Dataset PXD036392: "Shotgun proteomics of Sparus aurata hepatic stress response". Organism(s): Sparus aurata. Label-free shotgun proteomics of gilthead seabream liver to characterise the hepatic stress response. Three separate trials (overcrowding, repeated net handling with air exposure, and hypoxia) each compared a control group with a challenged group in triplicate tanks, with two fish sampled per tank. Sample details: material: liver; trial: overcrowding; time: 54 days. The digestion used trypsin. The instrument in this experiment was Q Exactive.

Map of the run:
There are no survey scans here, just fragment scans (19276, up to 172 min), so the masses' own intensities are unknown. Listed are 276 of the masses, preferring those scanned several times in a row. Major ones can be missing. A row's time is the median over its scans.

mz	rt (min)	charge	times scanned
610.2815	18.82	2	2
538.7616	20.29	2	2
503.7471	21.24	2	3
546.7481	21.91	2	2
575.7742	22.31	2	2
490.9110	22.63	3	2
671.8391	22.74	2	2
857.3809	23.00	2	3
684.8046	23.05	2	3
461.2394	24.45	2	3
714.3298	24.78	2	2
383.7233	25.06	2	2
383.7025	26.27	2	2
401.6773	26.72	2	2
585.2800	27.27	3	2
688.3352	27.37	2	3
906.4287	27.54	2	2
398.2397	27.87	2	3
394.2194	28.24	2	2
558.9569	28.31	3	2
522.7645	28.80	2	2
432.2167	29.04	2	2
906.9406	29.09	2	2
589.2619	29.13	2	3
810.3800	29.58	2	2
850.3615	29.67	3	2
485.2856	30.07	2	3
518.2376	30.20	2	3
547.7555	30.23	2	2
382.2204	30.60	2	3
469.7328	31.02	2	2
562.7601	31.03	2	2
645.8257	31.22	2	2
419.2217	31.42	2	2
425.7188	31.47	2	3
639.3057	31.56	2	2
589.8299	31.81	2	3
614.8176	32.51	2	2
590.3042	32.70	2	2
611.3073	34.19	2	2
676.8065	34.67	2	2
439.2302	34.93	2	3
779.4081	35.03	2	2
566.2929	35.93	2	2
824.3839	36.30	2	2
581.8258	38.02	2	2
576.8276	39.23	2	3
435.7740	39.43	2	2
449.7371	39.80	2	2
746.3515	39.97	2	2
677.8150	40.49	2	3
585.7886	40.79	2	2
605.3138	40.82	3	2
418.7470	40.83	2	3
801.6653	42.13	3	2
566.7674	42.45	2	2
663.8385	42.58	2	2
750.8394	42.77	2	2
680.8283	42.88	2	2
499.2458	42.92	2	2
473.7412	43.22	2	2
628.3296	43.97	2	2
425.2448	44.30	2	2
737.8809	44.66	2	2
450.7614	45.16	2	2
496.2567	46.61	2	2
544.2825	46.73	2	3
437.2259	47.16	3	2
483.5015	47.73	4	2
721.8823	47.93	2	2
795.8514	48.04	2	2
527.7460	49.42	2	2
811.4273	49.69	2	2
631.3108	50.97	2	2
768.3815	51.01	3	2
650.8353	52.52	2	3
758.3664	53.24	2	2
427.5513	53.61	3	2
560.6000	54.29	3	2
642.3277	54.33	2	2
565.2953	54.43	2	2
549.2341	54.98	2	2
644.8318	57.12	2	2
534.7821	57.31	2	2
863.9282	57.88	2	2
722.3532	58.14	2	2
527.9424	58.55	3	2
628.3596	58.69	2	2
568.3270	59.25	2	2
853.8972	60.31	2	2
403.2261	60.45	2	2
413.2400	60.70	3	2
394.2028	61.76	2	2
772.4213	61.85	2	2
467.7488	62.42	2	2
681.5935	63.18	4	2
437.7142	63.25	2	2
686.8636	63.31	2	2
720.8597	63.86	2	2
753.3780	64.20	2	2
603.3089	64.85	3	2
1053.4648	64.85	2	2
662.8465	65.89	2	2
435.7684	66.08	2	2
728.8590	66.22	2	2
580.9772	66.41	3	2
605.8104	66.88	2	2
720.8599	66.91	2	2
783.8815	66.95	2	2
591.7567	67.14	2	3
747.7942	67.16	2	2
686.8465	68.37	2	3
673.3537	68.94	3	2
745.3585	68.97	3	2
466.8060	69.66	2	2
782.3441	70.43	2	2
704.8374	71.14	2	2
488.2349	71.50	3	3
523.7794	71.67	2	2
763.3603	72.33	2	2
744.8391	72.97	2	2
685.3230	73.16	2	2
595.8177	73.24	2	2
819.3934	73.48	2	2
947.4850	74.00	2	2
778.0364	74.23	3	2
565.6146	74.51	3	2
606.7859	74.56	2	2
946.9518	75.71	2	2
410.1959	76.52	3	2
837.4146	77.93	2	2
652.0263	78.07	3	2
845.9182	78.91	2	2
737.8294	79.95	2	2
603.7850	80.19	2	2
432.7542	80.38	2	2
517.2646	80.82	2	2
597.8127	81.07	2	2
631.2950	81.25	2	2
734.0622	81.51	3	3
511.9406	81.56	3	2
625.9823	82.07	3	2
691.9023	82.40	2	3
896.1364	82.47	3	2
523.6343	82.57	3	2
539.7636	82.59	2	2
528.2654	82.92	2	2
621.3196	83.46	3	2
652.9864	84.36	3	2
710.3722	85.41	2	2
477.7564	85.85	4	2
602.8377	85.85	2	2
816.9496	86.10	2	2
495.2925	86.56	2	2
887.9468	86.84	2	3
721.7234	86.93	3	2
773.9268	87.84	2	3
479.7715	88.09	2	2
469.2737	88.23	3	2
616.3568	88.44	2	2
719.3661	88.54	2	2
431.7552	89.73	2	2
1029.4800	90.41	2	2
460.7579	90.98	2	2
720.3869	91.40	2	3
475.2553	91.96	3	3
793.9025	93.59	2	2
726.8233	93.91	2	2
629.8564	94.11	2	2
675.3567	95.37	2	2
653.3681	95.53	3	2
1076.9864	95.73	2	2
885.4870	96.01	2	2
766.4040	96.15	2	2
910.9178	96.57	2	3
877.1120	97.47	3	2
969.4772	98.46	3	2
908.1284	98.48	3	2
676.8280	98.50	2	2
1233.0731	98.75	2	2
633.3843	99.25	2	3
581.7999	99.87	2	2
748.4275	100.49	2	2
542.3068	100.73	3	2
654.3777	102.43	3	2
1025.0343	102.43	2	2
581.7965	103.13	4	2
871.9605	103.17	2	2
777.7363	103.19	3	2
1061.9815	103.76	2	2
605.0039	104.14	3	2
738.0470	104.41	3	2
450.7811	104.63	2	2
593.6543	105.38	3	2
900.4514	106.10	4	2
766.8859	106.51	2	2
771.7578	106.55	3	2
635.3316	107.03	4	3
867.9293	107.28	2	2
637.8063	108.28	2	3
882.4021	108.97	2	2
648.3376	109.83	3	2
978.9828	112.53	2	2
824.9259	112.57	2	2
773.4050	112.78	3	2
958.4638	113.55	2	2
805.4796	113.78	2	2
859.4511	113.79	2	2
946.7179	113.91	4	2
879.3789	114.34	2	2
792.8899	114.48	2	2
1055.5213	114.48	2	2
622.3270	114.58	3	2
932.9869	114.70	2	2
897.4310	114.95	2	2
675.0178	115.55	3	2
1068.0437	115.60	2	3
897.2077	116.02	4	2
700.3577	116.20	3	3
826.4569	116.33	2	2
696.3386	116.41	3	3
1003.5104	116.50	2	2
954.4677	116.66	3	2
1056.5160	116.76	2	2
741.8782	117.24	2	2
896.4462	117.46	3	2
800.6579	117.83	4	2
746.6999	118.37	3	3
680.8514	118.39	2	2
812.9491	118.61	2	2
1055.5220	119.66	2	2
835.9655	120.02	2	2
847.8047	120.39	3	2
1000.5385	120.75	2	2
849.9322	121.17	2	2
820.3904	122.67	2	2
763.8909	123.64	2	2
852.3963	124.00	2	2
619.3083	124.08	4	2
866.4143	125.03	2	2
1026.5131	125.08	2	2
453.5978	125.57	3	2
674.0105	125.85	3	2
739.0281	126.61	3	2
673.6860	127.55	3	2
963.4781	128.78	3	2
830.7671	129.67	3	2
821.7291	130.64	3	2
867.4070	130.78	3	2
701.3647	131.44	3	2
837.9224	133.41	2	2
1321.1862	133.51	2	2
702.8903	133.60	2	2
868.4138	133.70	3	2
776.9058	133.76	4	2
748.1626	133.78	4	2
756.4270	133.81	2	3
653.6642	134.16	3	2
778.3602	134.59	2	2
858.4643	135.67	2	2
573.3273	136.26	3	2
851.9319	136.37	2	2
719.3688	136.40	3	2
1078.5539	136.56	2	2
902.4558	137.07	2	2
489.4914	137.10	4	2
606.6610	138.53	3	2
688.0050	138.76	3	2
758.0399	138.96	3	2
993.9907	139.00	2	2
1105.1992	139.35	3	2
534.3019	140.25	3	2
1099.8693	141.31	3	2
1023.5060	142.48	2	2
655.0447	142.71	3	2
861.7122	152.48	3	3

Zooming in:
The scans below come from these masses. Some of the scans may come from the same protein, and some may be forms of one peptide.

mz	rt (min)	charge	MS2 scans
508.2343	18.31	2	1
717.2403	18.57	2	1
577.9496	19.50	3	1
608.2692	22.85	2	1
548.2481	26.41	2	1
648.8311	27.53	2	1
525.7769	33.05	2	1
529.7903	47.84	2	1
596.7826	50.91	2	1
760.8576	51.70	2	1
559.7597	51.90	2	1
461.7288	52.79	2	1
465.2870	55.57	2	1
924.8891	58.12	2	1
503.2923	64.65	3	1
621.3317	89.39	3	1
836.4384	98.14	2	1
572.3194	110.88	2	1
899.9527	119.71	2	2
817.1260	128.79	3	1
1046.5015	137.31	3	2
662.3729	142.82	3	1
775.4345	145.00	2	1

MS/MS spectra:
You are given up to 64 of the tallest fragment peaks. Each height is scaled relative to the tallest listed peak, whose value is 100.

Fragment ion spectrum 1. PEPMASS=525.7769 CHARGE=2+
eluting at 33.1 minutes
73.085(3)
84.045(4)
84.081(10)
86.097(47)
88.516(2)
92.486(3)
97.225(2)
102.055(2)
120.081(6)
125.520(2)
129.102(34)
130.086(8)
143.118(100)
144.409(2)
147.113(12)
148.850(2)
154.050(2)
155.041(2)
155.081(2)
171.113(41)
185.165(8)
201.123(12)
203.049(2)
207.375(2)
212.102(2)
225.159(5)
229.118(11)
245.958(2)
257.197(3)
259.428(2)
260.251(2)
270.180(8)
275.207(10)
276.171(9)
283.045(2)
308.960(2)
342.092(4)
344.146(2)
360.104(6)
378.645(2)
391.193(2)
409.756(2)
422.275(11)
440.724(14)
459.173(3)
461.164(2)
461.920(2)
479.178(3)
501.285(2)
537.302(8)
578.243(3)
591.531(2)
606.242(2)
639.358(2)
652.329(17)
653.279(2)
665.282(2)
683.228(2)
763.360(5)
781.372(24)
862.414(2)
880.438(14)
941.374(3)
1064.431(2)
Fragment annotation: immonium E-H2O (84.045), immonium K-NH3 (84.081), immonium L/I (86.097), immonium E (102.055), immonium F (120.081), y1-H2O (129.102), y1-NH3 (130.086), a2 (143.118), y1 (147.113), b2 (171.113), internal-VE-CO (201.123), internal-VE (229.118), y2-H2O (257.197), b3 (270.180), y2 (275.207), internal-FK (276.171), internal-EDD-H2O (342.092), internal-VED (344.146), internal-EDD (360.104), y6^2 (391.193), y3 (422.275), y7^2 (440.724), internal-VEDD (459.173), y4 (537.302), y5 (652.329), y6-H2O (763.360), y6 (781.372), y7 (880.438)
Candidates, best first:
- GLVEDDFKK (99%)
Protein: Serine hydroxymethyltransferase (SHMT1, A0A671WIA5)

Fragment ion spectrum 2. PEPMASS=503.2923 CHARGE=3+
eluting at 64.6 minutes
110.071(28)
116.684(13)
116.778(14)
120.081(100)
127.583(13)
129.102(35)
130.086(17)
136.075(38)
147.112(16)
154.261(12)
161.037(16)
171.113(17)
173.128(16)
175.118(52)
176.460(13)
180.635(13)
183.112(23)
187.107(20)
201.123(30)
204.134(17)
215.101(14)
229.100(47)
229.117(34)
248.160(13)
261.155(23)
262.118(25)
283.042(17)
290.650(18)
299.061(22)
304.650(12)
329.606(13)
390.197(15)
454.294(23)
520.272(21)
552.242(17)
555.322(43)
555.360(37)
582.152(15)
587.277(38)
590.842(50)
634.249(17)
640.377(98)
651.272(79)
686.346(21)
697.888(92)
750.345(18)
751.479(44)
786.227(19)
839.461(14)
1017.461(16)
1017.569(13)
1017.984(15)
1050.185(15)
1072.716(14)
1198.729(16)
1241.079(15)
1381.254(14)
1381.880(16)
Fragment annotation: y1 (175.118), a2 (201.123), b2 (229.117), y8^2 (454.294), y10^2 (555.322), y5 (555.360), y11^2 (590.842), y12^2 (640.377), y13^2 (697.888), y7 (751.479)
Candidates, best first:
- IDVASDRPVPAVLR (99%)
Protein: long-chain-fatty-acid--CoA ligase (SLC27A6, A0A671W167)

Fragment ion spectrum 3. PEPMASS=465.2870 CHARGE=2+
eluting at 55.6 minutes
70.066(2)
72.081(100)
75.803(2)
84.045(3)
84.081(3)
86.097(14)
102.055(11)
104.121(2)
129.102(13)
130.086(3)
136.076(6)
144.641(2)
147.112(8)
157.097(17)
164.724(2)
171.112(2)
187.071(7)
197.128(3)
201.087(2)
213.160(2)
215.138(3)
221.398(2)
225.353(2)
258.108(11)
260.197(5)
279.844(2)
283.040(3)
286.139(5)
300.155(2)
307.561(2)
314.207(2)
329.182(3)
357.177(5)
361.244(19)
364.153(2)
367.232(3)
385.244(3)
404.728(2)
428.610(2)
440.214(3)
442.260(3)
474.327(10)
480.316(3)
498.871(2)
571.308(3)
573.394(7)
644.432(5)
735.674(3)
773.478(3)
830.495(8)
Fragment annotation: immonium V (72.081), immonium E-H2O (84.045), immonium K-NH3 (84.081), immonium L/I (86.097), immonium E (102.055), a2 (129.102), y1-NH3 (130.086), y1 (147.112), b2 (157.097), internal-AV (171.112), internal-GE (187.071), internal-IT-H2O (197.128), internal-EA (201.087), internal-VI (213.160), internal-IT (215.138), internal-GEA (258.108), y2 (260.197), b3 (286.139), internal-EAV (300.155), y6-NH3^2 (314.207), a4 (329.182), b4 (357.177), y3 (361.244), internal-AVIT (385.244), y4 (474.327), y5 (573.394), y6 (644.432), y7 (773.478), y8 (830.495)
Candidates, best first:
- VGEAVITLK (99%)
Protein: Deoxyribose-phosphate aldolase (DERA, A0A671TPJ9)

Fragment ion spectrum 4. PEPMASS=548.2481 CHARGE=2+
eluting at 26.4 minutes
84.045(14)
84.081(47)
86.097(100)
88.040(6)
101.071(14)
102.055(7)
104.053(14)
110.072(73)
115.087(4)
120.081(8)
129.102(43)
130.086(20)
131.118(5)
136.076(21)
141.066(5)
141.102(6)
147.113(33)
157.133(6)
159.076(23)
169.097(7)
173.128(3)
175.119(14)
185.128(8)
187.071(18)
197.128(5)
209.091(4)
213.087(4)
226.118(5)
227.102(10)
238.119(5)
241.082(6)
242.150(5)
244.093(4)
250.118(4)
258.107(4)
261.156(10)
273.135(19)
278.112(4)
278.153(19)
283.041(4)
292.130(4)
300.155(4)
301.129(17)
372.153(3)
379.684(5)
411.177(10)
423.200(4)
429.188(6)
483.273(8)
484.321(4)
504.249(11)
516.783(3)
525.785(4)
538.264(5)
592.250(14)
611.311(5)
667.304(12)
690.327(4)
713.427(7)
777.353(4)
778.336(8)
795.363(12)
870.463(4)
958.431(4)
Fragment annotation: immonium E-H2O (84.045), immonium K-NH3 (84.081), immonium Q (101.071), immonium E (102.055), immonium M (104.053), immonium H (110.072), y1-H2O (129.102), y1-NH3 (130.086), immonium Y (136.076), y1 (147.113), a2 (273.135), y2 (278.153), b2 (301.129), b3-H2O (411.177), b3 (429.188), y4 (504.249), b4 (592.250), y6-H2O (777.353), y6-NH3 (778.336), y6 (795.363), y7 (958.431)
Candidates, best first:
- HYQYPEMK (99%)
Protein: ATP-binding cassette sub-family E member 1 (ABCE1, A0A671TQV9)

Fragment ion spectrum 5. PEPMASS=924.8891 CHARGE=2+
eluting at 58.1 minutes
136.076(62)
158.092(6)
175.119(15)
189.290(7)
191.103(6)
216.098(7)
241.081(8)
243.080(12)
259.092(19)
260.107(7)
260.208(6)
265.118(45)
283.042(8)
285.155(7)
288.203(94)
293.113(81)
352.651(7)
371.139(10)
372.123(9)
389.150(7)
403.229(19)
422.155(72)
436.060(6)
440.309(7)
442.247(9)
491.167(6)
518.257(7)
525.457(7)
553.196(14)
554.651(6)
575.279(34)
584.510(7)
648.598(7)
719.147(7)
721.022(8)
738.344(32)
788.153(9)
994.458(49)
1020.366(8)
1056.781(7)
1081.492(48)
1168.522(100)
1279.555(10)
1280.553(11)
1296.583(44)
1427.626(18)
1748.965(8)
Fragment annotation: immonium Y (136.076), y1-NH3 (158.092), y1 (175.119), internal-QS (216.098), internal-EE-H2O (241.081), internal-EE (259.092), internal-MQ (260.107), a2 (265.118), y2 (288.203), b2 (293.113), internal-EMQ-H2O (371.139), internal-EMQ (389.150), y3 (403.229), b3 (422.155), y4 (518.257), b4 (553.196), y5 (575.279), y6 (738.344), y9 (994.458), y10 (1081.492), y11 (1168.522), y12-NH3 (1279.555), y12-NH3 isotope (1280.553), y12 (1296.583), y13 (1427.626)
Candidates, best first:
- YEEMQSSAGQYGDDLR (99%)
Protein: a variant or close relative of Cytoskeletal type II keratin 8 (A0A1S6JYS2)

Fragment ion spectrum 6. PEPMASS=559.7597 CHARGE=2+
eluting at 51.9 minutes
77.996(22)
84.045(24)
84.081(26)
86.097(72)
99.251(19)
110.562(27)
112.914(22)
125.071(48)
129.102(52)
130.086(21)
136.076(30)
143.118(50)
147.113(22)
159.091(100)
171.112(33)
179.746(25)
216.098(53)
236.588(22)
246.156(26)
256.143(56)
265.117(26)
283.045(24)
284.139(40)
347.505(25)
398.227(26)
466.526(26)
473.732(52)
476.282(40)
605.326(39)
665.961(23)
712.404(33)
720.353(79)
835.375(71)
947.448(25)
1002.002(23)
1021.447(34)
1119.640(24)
Fragment annotation: immonium E-H2O (84.045), immonium L/I (86.097), immonium W (159.091), a2 (256.143), b2 (284.139), y4 (476.282), y5 (605.326), y6 (720.353), y7 (835.375), y8 (1021.447)
Candidates, best first:
- PWDDETLSR (99%)
Protein: Xanthine dehydrogenase/oxidase (LOC115577014, A0A671YSL1)

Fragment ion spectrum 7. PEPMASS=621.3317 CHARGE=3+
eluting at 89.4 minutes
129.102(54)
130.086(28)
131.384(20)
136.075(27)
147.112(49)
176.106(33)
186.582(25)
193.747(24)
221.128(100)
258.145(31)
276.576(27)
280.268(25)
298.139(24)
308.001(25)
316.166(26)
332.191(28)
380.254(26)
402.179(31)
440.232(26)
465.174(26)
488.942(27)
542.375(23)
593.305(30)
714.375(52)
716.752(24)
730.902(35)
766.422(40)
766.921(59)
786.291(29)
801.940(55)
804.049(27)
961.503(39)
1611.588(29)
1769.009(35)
Fragment annotation: y1-H2O (129.102), y1-NH3 (130.086), y1 (147.112), y2-NH3 (258.145), internal-AMI (316.166), y3 (332.191), b5 (402.179), y5 (593.305), y13^2 (730.902), y14^2 (766.422), y14^2 isotope (766.921), y15^2 (801.940), y9 (961.503)
Candidates, best first:
- AGMAAMIVRPGLTFNGQK (90%)
Protein: long-chain-fatty-acid--CoA ligase (SLC27A6, A0A671W167)

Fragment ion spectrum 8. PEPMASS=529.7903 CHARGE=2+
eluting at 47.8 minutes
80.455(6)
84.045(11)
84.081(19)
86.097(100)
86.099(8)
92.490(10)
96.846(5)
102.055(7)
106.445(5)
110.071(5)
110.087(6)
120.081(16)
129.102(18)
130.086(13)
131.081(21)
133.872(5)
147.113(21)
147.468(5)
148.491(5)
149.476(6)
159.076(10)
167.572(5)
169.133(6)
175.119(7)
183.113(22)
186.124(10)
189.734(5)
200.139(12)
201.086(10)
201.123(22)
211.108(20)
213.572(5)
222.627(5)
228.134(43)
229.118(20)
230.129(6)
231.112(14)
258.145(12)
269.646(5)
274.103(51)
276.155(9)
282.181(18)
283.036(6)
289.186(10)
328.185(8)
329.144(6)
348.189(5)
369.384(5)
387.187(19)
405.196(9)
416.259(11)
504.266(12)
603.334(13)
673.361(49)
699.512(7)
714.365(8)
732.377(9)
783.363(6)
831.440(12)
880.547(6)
Fragment annotation: immonium E-H2O (84.045), immonium K-NH3 (84.081), immonium L/I (86.097), immonium E (102.055), y1-H2O (129.102), y1-NH3 (130.086), y1 (147.113), a2 (200.139), b2-NH3 (211.108), b2 (228.134), y2-H2O (258.145), y2 (276.155), internal-VEV (328.185), y3-H2O (387.187), y3 (405.196), y4 (504.266), y5 (603.334), y6-H2O (714.365), y6 (732.377), y7 (831.440)
Candidates, best first:
- LNVEVVEEK (99%)
Protein: Vitamin K-dependent gamma-carboxylase (GGCX, A1KXW0)

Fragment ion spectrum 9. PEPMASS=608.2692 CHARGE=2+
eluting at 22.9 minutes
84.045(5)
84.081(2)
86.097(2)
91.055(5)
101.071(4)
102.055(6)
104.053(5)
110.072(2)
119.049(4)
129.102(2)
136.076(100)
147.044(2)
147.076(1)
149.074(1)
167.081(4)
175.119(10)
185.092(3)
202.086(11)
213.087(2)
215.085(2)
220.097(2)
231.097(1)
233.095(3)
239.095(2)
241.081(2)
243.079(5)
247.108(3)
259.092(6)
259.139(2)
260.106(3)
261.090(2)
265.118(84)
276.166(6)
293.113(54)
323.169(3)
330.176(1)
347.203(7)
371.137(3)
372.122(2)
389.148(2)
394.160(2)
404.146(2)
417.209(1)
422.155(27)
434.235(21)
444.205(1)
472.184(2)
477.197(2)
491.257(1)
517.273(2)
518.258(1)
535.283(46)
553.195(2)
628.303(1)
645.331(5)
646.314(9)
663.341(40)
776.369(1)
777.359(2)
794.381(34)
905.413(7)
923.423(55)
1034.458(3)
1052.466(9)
Fragment annotation: immonium E-H2O (84.045), immonium Q (101.071), immonium E (102.055), immonium M (104.053), immonium Y (136.076), y1 (175.119), internal-EE-CO (231.097), internal-EM-CO (233.095), internal-EE-H2O (241.081), internal-EM-H2O (243.079), internal-EE (259.092), y2-NH3 (259.139), internal-MQ (260.106), internal-EM (261.090), a2 (265.118), y2 (276.166), b2 (293.113), y6-H2O^2 (323.169), y3-NH3 (330.176), y3 (347.203), internal-EMQ-H2O (371.137), internal-EMQ (389.148), a3 (394.160), b3-H2O (404.146), y4-NH3 (417.209), b3 (422.155), y4 (434.235), y5-H2O (517.273), y5-NH3 (518.258), y5 (535.283), b4 (553.195), y6-H2O (645.331), y6-NH3 (646.314), y6 (663.341), y7-H2O (776.369), y7-NH3 (777.359), y7 (794.381), y8-H2O (905.413), y8 (923.423), y9-H2O (1034.458), y9 (1052.466)
Candidates, best first:
- YEEMQTSATR (99%)
Protein: Cytoskeletal type II keratin 8 (A0A1S6JYS2)

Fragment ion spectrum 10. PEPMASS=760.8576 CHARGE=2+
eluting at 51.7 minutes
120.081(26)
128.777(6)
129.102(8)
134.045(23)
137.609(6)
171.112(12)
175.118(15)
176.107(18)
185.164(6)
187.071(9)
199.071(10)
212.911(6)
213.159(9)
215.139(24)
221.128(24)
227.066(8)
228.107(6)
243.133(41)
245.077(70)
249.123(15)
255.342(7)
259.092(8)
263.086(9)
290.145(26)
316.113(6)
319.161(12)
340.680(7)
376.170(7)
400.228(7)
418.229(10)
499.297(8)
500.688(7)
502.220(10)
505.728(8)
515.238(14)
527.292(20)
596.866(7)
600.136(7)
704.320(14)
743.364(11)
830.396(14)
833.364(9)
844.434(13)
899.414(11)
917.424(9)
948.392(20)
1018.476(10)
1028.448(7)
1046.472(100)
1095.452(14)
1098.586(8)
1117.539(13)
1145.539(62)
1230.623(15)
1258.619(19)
Fragment annotation: y1 (134.045), internal-VI-CO (185.164), internal-VI (213.159), internal-IE-CO (215.139), internal-IE (243.133), y2-H2O (245.077), y2 (263.086), y3 (376.170), a5 (499.297), b5 (527.292), b7 (743.364), b8 (830.396), b9-H2O (899.414), b9 (917.424), a10 (1018.476), b10 (1046.472), a11 (1117.539), b11 (1145.539), a12 (1230.623), b12 (1258.619)
Candidates, best first:
- DGRVVSESSEVIED (99%)
Protein: Cytoskeletal type II keratin 8 (A0A1S6JYS2)

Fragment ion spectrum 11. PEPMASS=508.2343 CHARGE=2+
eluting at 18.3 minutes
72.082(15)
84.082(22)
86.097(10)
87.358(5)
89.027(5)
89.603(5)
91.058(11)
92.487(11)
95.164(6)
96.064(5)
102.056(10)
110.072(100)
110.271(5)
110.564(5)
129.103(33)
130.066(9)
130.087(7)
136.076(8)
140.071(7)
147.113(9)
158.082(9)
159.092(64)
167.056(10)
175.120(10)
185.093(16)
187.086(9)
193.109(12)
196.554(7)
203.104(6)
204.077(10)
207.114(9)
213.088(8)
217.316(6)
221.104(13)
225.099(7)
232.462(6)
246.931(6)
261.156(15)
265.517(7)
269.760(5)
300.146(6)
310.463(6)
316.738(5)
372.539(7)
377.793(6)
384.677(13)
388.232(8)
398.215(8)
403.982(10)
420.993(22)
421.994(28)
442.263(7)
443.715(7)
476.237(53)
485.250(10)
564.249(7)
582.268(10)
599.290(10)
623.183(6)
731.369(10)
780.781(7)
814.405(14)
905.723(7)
Fragment annotation: immonium K-NH3 (84.082), a1 (102.056), immonium H (110.072), y1-H2O (129.103), y1-NH3 (130.087), y1 (147.113), immonium W (159.092), a2 (203.104), b2-H2O (213.088), y2 (261.156), y5^2 (300.146), y6-NH3^2 (384.677), y3 (398.215), y7^2 (443.715), y4 (485.250), y5-NH3 (582.268), y5 (599.290)
Candidates, best first:
- ETWNSHNK (99%)
Protein: Serine hydroxymethyltransferase (SHMT1, A0A671WIA5)

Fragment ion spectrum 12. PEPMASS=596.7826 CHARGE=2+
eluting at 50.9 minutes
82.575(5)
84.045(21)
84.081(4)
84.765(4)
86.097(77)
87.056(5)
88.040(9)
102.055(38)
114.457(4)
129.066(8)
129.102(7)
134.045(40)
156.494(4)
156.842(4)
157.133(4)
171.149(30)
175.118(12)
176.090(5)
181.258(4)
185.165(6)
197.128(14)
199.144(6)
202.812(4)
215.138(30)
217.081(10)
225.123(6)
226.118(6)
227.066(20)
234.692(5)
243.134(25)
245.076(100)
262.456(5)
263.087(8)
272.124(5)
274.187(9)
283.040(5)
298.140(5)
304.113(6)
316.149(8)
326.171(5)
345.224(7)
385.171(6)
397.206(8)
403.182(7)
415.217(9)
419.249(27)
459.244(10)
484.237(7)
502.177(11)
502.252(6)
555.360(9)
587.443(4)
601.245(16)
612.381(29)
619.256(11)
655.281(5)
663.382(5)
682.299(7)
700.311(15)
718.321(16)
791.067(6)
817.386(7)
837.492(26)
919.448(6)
Against scan 10, the neutral mass is about 328.15 Da lighter. The peaks in common include scan 10's y1 and y2. Shifted by that mass: that scan's b5 to 199.144 (b2 here), b7 to 415.217 (b4 here), b8 to 502.252 (b5 here), b10 to 718.321 (b7 here), b11 to 817.386 (b8 here).
Fragment annotation: immonium E-H2O (84.045), immonium L/I (86.097), immonium D (88.040), immonium E (102.055), y1 (134.045), a2 (171.149), b2 (199.144), y2-H2O (245.076), y2 (263.087), internal-VSE-H2O (298.140), internal-SES (304.113), internal-VSE (316.149), b4-H2O (397.206), internal-VSES (403.182), b4 (415.217), b5-H2O (484.237), b5 (502.252), b7-H2O (700.311), b7 (718.321), b8 (817.386)
Candidates, best first:
- VVSESSEVIED (99%)
Protein: Cytoskeletal type II keratin 8 (A0A1S6JYS2)
Likely also present: EINPQGPIAVR (2+), giving y1 (175.118), b2 (243.134), y2 (274.187), y3 (345.224), y5 (555.360), y6 (612.381), y8 (837.492)

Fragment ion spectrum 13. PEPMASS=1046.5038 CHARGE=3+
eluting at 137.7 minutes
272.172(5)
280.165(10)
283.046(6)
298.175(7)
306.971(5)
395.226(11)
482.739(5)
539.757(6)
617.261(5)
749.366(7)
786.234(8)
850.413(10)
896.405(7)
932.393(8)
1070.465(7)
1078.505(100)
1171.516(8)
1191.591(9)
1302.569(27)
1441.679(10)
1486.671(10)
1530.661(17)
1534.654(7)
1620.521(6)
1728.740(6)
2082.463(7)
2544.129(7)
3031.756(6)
Fragment annotation: internal-SPL-H2O (280.165), internal-SPL (298.175), internal-PSPL (395.226), y10^2 (539.757), internal-PMTGTE (617.261), y7 (749.366), y8 (850.413), y10 (1078.505), y11 (1191.591), b12 (1302.569), y13 (1441.679)
Candidates, best first:
- WTSEGEGHFSIAPSPLSYIPMTGTELSDK (90%)
Protein: Uncharacterized protein (A0A671VJU6)

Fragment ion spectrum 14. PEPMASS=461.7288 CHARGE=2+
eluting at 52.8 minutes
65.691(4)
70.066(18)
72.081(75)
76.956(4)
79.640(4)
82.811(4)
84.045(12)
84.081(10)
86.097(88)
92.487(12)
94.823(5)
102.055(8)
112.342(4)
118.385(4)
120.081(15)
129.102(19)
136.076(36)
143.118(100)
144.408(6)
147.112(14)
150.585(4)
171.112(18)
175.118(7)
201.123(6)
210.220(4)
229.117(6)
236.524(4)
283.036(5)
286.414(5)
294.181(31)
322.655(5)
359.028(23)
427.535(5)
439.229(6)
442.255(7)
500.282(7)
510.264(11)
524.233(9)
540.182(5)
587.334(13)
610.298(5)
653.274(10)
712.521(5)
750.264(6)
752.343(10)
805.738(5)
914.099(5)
Against scan 1, the neutral mass is about 128.10 Da lighter. Recurring here: scan 1's b2 and y1. Shifted by that mass: that scan's y3 to 294.181 (y2 here), y5 to 524.233 (y4 here), y6 to 653.274 (y5 here), y7 to 752.343 (y6 here).
Fragment annotation: immonium V (72.081), immonium E-H2O (84.045), immonium K-NH3 (84.081), immonium L/I (86.097), immonium E (102.055), immonium F (120.081), y1-H2O (129.102), a2 (143.118), y1 (147.112), b2 (171.112), internal-VE-CO (201.123), internal-VE (229.117), y2 (294.181), y4 (524.233), y5 (653.274), y6 (752.343)
Candidates, best first:
- GLVEDDFK (99%)
Protein: Serine hydroxymethyltransferase (SHMT1, A0A671WIA5)

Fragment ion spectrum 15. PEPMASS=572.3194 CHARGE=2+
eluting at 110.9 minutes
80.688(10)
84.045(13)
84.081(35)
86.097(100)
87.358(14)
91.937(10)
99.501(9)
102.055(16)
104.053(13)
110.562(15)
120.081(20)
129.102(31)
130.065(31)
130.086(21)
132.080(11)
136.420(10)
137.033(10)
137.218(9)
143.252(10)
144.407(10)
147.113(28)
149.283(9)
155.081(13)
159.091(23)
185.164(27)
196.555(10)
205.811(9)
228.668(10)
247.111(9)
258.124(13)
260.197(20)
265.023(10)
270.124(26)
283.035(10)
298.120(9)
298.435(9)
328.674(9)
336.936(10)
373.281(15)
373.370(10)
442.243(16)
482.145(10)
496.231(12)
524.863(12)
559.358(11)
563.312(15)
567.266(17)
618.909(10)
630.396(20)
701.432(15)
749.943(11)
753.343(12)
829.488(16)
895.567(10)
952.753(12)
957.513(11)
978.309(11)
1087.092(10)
Fragment annotation: immonium Q-NH3 (84.045), immonium K-NH3 (84.081), immonium L/I (86.097), y1-H2O (129.102), y1-NH3 (130.086), y1 (147.113), immonium W (159.091), y2 (260.197), b2-NH3 (298.120), y3 (373.281), internal-AAWL (442.243), b4-H2O (496.231), y4 (559.358), precursor-H2O^2 (563.312), b5-H2O (567.266), y5 (630.396), y6 (701.432), b6-H2O (753.343), y7 (829.488)
Candidates, best first:
- QWQAAWLLK (99%)
Protein: Deoxyribose-phosphate aldolase (DERA, A0A671TPJ9)

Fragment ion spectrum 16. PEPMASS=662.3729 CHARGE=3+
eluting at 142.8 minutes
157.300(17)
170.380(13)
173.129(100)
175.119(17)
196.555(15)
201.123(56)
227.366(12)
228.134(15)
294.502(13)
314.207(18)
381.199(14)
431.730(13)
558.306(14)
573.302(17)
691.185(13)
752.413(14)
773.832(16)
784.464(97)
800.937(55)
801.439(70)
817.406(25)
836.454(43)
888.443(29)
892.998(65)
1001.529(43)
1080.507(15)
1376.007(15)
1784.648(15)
Fragment annotation: a2 (173.129), y1 (175.119), b2 (201.123), internal-LN (228.134), b3 (314.207), y10-H2O^2 (573.302), y13^2 (752.413), y7 (784.464), y14^2 (800.937), y14^2 isotope (801.439), y15^2 (836.454), y16^2 (892.998)
Candidates, best first:
- SLLAPLNLEIDPTIQAVR + a sodium ion in place of a proton (+21.982 Da) (site open) (40%)
- something else (60%)
Protein: Cytoskeletal type II keratin 8 (A0A1S6JYS2), if the peptide is right

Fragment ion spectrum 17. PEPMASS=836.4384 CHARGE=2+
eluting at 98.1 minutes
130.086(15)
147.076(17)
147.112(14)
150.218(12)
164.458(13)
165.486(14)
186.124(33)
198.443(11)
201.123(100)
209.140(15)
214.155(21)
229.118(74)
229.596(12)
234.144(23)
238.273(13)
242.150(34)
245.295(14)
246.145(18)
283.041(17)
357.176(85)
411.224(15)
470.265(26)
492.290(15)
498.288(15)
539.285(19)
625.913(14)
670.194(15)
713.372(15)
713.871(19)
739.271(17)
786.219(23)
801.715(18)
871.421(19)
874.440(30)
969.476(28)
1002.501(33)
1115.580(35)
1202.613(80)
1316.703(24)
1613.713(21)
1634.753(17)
Fragment annotation: y1-NH3 (130.086), y1 (147.112), a2 (201.123), internal-IQ-CO (214.155), b2 (229.118), y2 (234.144), internal-IQ (242.150), b3 (357.176), b4 (470.265), b5-H2O (539.285), y12-H2O^2 (713.372), y12-NH3^2 (713.871), y7 (874.440), y8 (1002.501), y9 (1115.580), b10 (1202.613)
Candidates, best first:
- DIQLSLQEFQHVSK (99%)
Protein: Xanthine dehydrogenase/oxidase (LOC115577014, A0A671YSL1)

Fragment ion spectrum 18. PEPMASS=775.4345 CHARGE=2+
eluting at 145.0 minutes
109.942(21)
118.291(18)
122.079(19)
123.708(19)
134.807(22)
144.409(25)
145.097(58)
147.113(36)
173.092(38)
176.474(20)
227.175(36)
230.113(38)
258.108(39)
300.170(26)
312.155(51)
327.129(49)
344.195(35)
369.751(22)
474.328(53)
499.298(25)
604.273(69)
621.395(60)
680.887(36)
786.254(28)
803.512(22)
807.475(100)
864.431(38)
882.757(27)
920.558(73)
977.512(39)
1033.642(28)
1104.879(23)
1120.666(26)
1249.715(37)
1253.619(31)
Fragment annotation: a2 (145.097), y1 (147.113), b2 (173.092), internal-LL (227.175), internal-QE-CO (230.113), internal-QE (258.108), internal-LW (300.170), y4 (474.328), y5 (621.395), y6 (807.475), y7 (920.558), y8 (1033.642), y9 (1120.666), y10 (1249.715)
Candidates, best first:
- TAQESLLWFTLIK (99%)
Protein: Deoxyribose-phosphate aldolase (DERA, A0A671TPJ9)

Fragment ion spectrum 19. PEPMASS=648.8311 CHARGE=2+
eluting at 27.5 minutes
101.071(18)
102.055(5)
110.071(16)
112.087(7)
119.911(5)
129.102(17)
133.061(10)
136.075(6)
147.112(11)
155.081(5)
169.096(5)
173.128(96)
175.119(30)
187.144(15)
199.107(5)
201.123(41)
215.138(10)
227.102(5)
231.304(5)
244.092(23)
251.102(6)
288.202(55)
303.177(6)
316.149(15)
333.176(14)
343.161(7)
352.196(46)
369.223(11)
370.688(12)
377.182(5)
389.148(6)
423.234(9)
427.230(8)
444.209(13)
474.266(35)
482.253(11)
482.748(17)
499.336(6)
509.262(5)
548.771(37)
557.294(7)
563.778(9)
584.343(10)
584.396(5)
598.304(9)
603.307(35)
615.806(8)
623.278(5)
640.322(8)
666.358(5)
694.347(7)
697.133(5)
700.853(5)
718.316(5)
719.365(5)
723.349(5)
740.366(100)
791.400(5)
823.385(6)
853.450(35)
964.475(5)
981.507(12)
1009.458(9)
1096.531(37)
Fragment annotation: immonium Q (101.071), immonium E (102.055), immonium H (110.071), immonium R-NH3 (112.087), a2 (173.128), y1 (175.119), b2 (201.123), internal-DQ (244.092), y2 (288.202), b3 (316.149), internal-VDQ (343.161), y6^2 (370.688), y7^2 (427.230), b4 (444.209), y4 (474.266), y8-H2O^2 (482.253), y8-NH3^2 (482.748), y9^2 (548.771), b5 (557.294), y10^2 (598.304), y5 (603.307), a6 (666.358), b6 (694.347), y6 (740.366), b7 (823.385), y7 (853.450), y8-NH3 (964.475), y8 (981.507), b9 (1009.458), y9 (1096.531)
Candidates, best first:
- TVDQLHEGEIR (99%)
Protein: Xanthine dehydrogenase/oxidase (LOC115577014, A0A671YSL1)

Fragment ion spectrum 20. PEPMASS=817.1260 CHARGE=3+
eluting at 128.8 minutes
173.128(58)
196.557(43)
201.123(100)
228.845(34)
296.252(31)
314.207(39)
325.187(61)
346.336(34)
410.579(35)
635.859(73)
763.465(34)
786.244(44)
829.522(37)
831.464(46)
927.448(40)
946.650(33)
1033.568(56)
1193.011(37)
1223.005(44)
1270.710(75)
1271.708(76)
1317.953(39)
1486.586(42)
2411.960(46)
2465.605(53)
Fragment annotation: a2 (173.128), b2 (201.123), b3 (314.207), internal-PLN (325.187), y11^2 (635.859), y7 (831.464), y11 (1270.710), y11 isotope (1271.708)
Candidates, best first:
- SLLAPLNLEIDPTIQAVRTQEK (60%)
- something else (40%)
Protein: Cytoskeletal type II keratin 8 (A0A1S6JYS2), if the peptide is right

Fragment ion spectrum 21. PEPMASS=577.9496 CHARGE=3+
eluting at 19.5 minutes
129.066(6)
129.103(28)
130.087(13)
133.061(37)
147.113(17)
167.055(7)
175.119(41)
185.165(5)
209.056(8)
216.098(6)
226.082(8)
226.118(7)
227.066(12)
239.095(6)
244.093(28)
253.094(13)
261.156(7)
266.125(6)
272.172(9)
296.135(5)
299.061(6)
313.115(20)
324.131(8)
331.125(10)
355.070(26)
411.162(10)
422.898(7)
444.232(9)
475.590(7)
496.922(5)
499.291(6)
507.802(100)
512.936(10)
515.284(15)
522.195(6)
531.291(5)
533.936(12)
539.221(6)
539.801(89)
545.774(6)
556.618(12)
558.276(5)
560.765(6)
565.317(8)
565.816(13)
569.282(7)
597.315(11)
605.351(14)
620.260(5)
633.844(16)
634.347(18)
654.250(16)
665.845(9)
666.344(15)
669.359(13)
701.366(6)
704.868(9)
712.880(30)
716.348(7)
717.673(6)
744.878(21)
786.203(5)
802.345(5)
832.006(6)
Fragment annotation: y1 (175.119), a2 (216.098), b2-H2O (226.082), b2-NH3 (227.066), b2 (244.093), internal-SAH (296.135), b3-H2O (313.115), internal-AHD (324.131), b3 (331.125), internal-SAHD (411.162), y13^3 (496.922), y9-CH4SO^2 (507.802), b5-NH3 (522.195), y9-NH3^2 (531.291), b5 (539.221), y9^2 (539.801), precursor-CH4SO^3 (556.618), y10-CH4SO^2 (565.317), y10^2 (597.315), y5-CH4SO (605.351), y11-CH4SO^2 (633.844), y11-CH4SO^2 isotope (634.347), b6 (654.250), y11^2 (665.845), y11^2 isotope (666.344), y12-CH4SO^2 (669.359), y12^2 (701.366), y13-CH4SO^2 (712.880), y13^2 (744.878)
Candidates, best first:
- DQSAHDPVGRPIM[Oxidation]HR (99%)
Protein: Xanthine dehydrogenase/oxidase (LOC115577014, A0A671YSL1)

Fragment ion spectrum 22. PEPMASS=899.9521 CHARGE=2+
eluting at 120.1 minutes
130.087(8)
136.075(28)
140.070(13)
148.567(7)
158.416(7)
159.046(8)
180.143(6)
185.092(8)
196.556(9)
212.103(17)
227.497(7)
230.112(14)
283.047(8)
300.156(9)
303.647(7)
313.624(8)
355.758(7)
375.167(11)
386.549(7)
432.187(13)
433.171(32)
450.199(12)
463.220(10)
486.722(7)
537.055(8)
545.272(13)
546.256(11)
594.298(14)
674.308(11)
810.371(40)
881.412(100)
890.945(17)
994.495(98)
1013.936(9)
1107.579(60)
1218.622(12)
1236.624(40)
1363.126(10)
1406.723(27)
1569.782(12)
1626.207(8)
Fragment annotation: immonium Y (136.075), b2-H2O (212.103), b2 (230.112), internal-GLE (300.156), b3-H2O (375.167), b4-H2O (432.187), b4-NH3 (433.171), b4 (450.199), internal-YGLE (463.220), b5-H2O (545.272), b5-NH3 (546.256), y5 (594.298), b6-H2O (674.308), y7 (810.371), y8 (881.412), precursor-H2O^2 (890.945), y9 (994.495), y10 (1107.579), y11-H2O (1218.622), y11 (1236.624), y13 (1406.723), y14 (1569.782)
Candidates, best first:
- QTYGLELIASENFASR (99%)
Protein: Serine hydroxymethyltransferase (SHMT1, A0A671WIA5)

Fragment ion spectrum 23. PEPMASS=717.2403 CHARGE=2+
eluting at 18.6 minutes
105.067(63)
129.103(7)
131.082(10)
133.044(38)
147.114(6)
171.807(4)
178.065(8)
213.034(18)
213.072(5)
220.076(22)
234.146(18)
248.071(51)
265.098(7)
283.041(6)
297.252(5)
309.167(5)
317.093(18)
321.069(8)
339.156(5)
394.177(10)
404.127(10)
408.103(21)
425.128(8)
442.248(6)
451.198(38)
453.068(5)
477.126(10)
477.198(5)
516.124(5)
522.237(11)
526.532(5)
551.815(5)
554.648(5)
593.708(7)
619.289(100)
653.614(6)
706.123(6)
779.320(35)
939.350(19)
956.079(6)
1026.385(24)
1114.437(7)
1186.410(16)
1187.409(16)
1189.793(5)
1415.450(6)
Fragment annotation: y1-H2O (129.103), immonium C(cam) (133.044), y1 (147.114), a2 (220.076), y2 (234.146), b2 (248.071), internal-C[Carbamidomethyl]C[Carbamidomethyl] (321.069), y3 (394.177), b3 (408.103), y4 (451.198), b4-H2O (477.126), y5 (522.237), y10^2 (593.708), y6 (619.289), y7 (779.320), y8 (939.350), y9 (1026.385), y10 (1186.410), y10 isotope (1187.409)
Candidates, best first:
- SC[Carbamidomethyl]C[Carbamidomethyl]SC[Carbamidomethyl]C[Carbamidomethyl]PAGC[Carbamidomethyl]SK (99%)
Protein: Metallothionein A (mta, P52727)

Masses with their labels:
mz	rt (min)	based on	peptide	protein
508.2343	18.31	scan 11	ETWNSHNK	SHMT1
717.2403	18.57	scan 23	SC[Carbamidomethyl]C[Carbamidomethyl]SC[Carbamidomethyl]C[Carbamidomethyl]PAGC[Carbamidomethyl]SK	mta
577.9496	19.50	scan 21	DQSAHDPVGRPIM[Oxidation]HR	Xanthine dehydrogenase/oxidase (A0A671YSL1)
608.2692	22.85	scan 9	YEEMQTSATR	Cytoskeletal type II keratin 8 (A0A1S6JYS2)
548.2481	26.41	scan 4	HYQYPEMK	ABCE1
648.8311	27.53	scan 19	TVDQLHEGEIR	Xanthine dehydrogenase/oxidase (A0A671YSL1)
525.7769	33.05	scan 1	GLVEDDFKK	SHMT1
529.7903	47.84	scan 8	LNVEVVEEK	GGCX
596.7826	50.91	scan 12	VVSESSEVIED	Cytoskeletal type II keratin 8 (A0A1S6JYS2)
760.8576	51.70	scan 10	DGRVVSESSEVIED	Cytoskeletal type II keratin 8 (A0A1S6JYS2)
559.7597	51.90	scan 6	PWDDETLSR	Xanthine dehydrogenase/oxidase (A0A671YSL1)
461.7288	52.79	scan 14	GLVEDDFK	SHMT1
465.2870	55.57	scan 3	VGEAVITLK	DERA
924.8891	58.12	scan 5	YEEMQSSAGQYGDDLR	a variant or close relative of Cytoskeletal type II keratin 8 (A0A1S6JYS2)
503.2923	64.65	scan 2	IDVASDRPVPAVLR	SLC27A6
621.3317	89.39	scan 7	AGMAAMIVRPGLTFNGQK	SLC27A6
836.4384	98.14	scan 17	DIQLSLQEFQHVSK	Xanthine dehydrogenase/oxidase (A0A671YSL1)
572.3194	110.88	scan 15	QWQAAWLLK	DERA
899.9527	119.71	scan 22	QTYGLELIASENFASR	SHMT1
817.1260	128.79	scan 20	SLLAPLNLEIDPTIQAVRTQEK (uncertain)	Cytoskeletal type II keratin 8 (A0A1S6JYS2), if the peptide is right
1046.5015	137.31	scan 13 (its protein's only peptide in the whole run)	WTSEGEGHFSIAPSPLSYIPMTGTELSDK	Uncharacterized protein (A0A671VJU6) (rests on one peptide)
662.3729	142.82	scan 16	SLLAPLNLEIDPTIQAVR and a sodium ion in place of a proton (+21.982 Da), position not fixed by the fragments (only a guess)	Cytoskeletal type II keratin 8 (A0A1S6JYS2), if the peptide is right
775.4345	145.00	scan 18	TAQESLLWFTLIK	DERA

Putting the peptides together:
- Scans 1, 11, 14 and 22: 4 peptides of Serine hydroxymethyltransferase (SHMT1, A0A671WIA5). These scans cover residues 15-22, 46-61 and 413-421 of its 485 residues.
- Scans 2 and 7: 2 peptides of long-chain-fatty-acid--CoA ligase (SLC27A6, A0A671W167). These scans cover residues 217-230 and 543-560 of its 639 residues.
- Scans 3, 15 and 18: 3 peptides of Deoxyribose-phosphate aldolase (DERA, A0A671TPJ9). These scans cover residues 41-49, 106-114 and 261-273 of its 334 residues.
- Scans 5, 9, 10 and 12: 4 peptides of Cytoskeletal type II keratin 8 (A0A1S6JYS2) or of its close relatives. Scans 16 and 20 may belong here too.
- Scans 6, 17, 19 and 21: 4 peptides of Xanthine dehydrogenase/oxidase (LOC115577014, A0A671YSL1). These scans cover residues 473-481, 543-571 and 718-728 of its 1330 residues.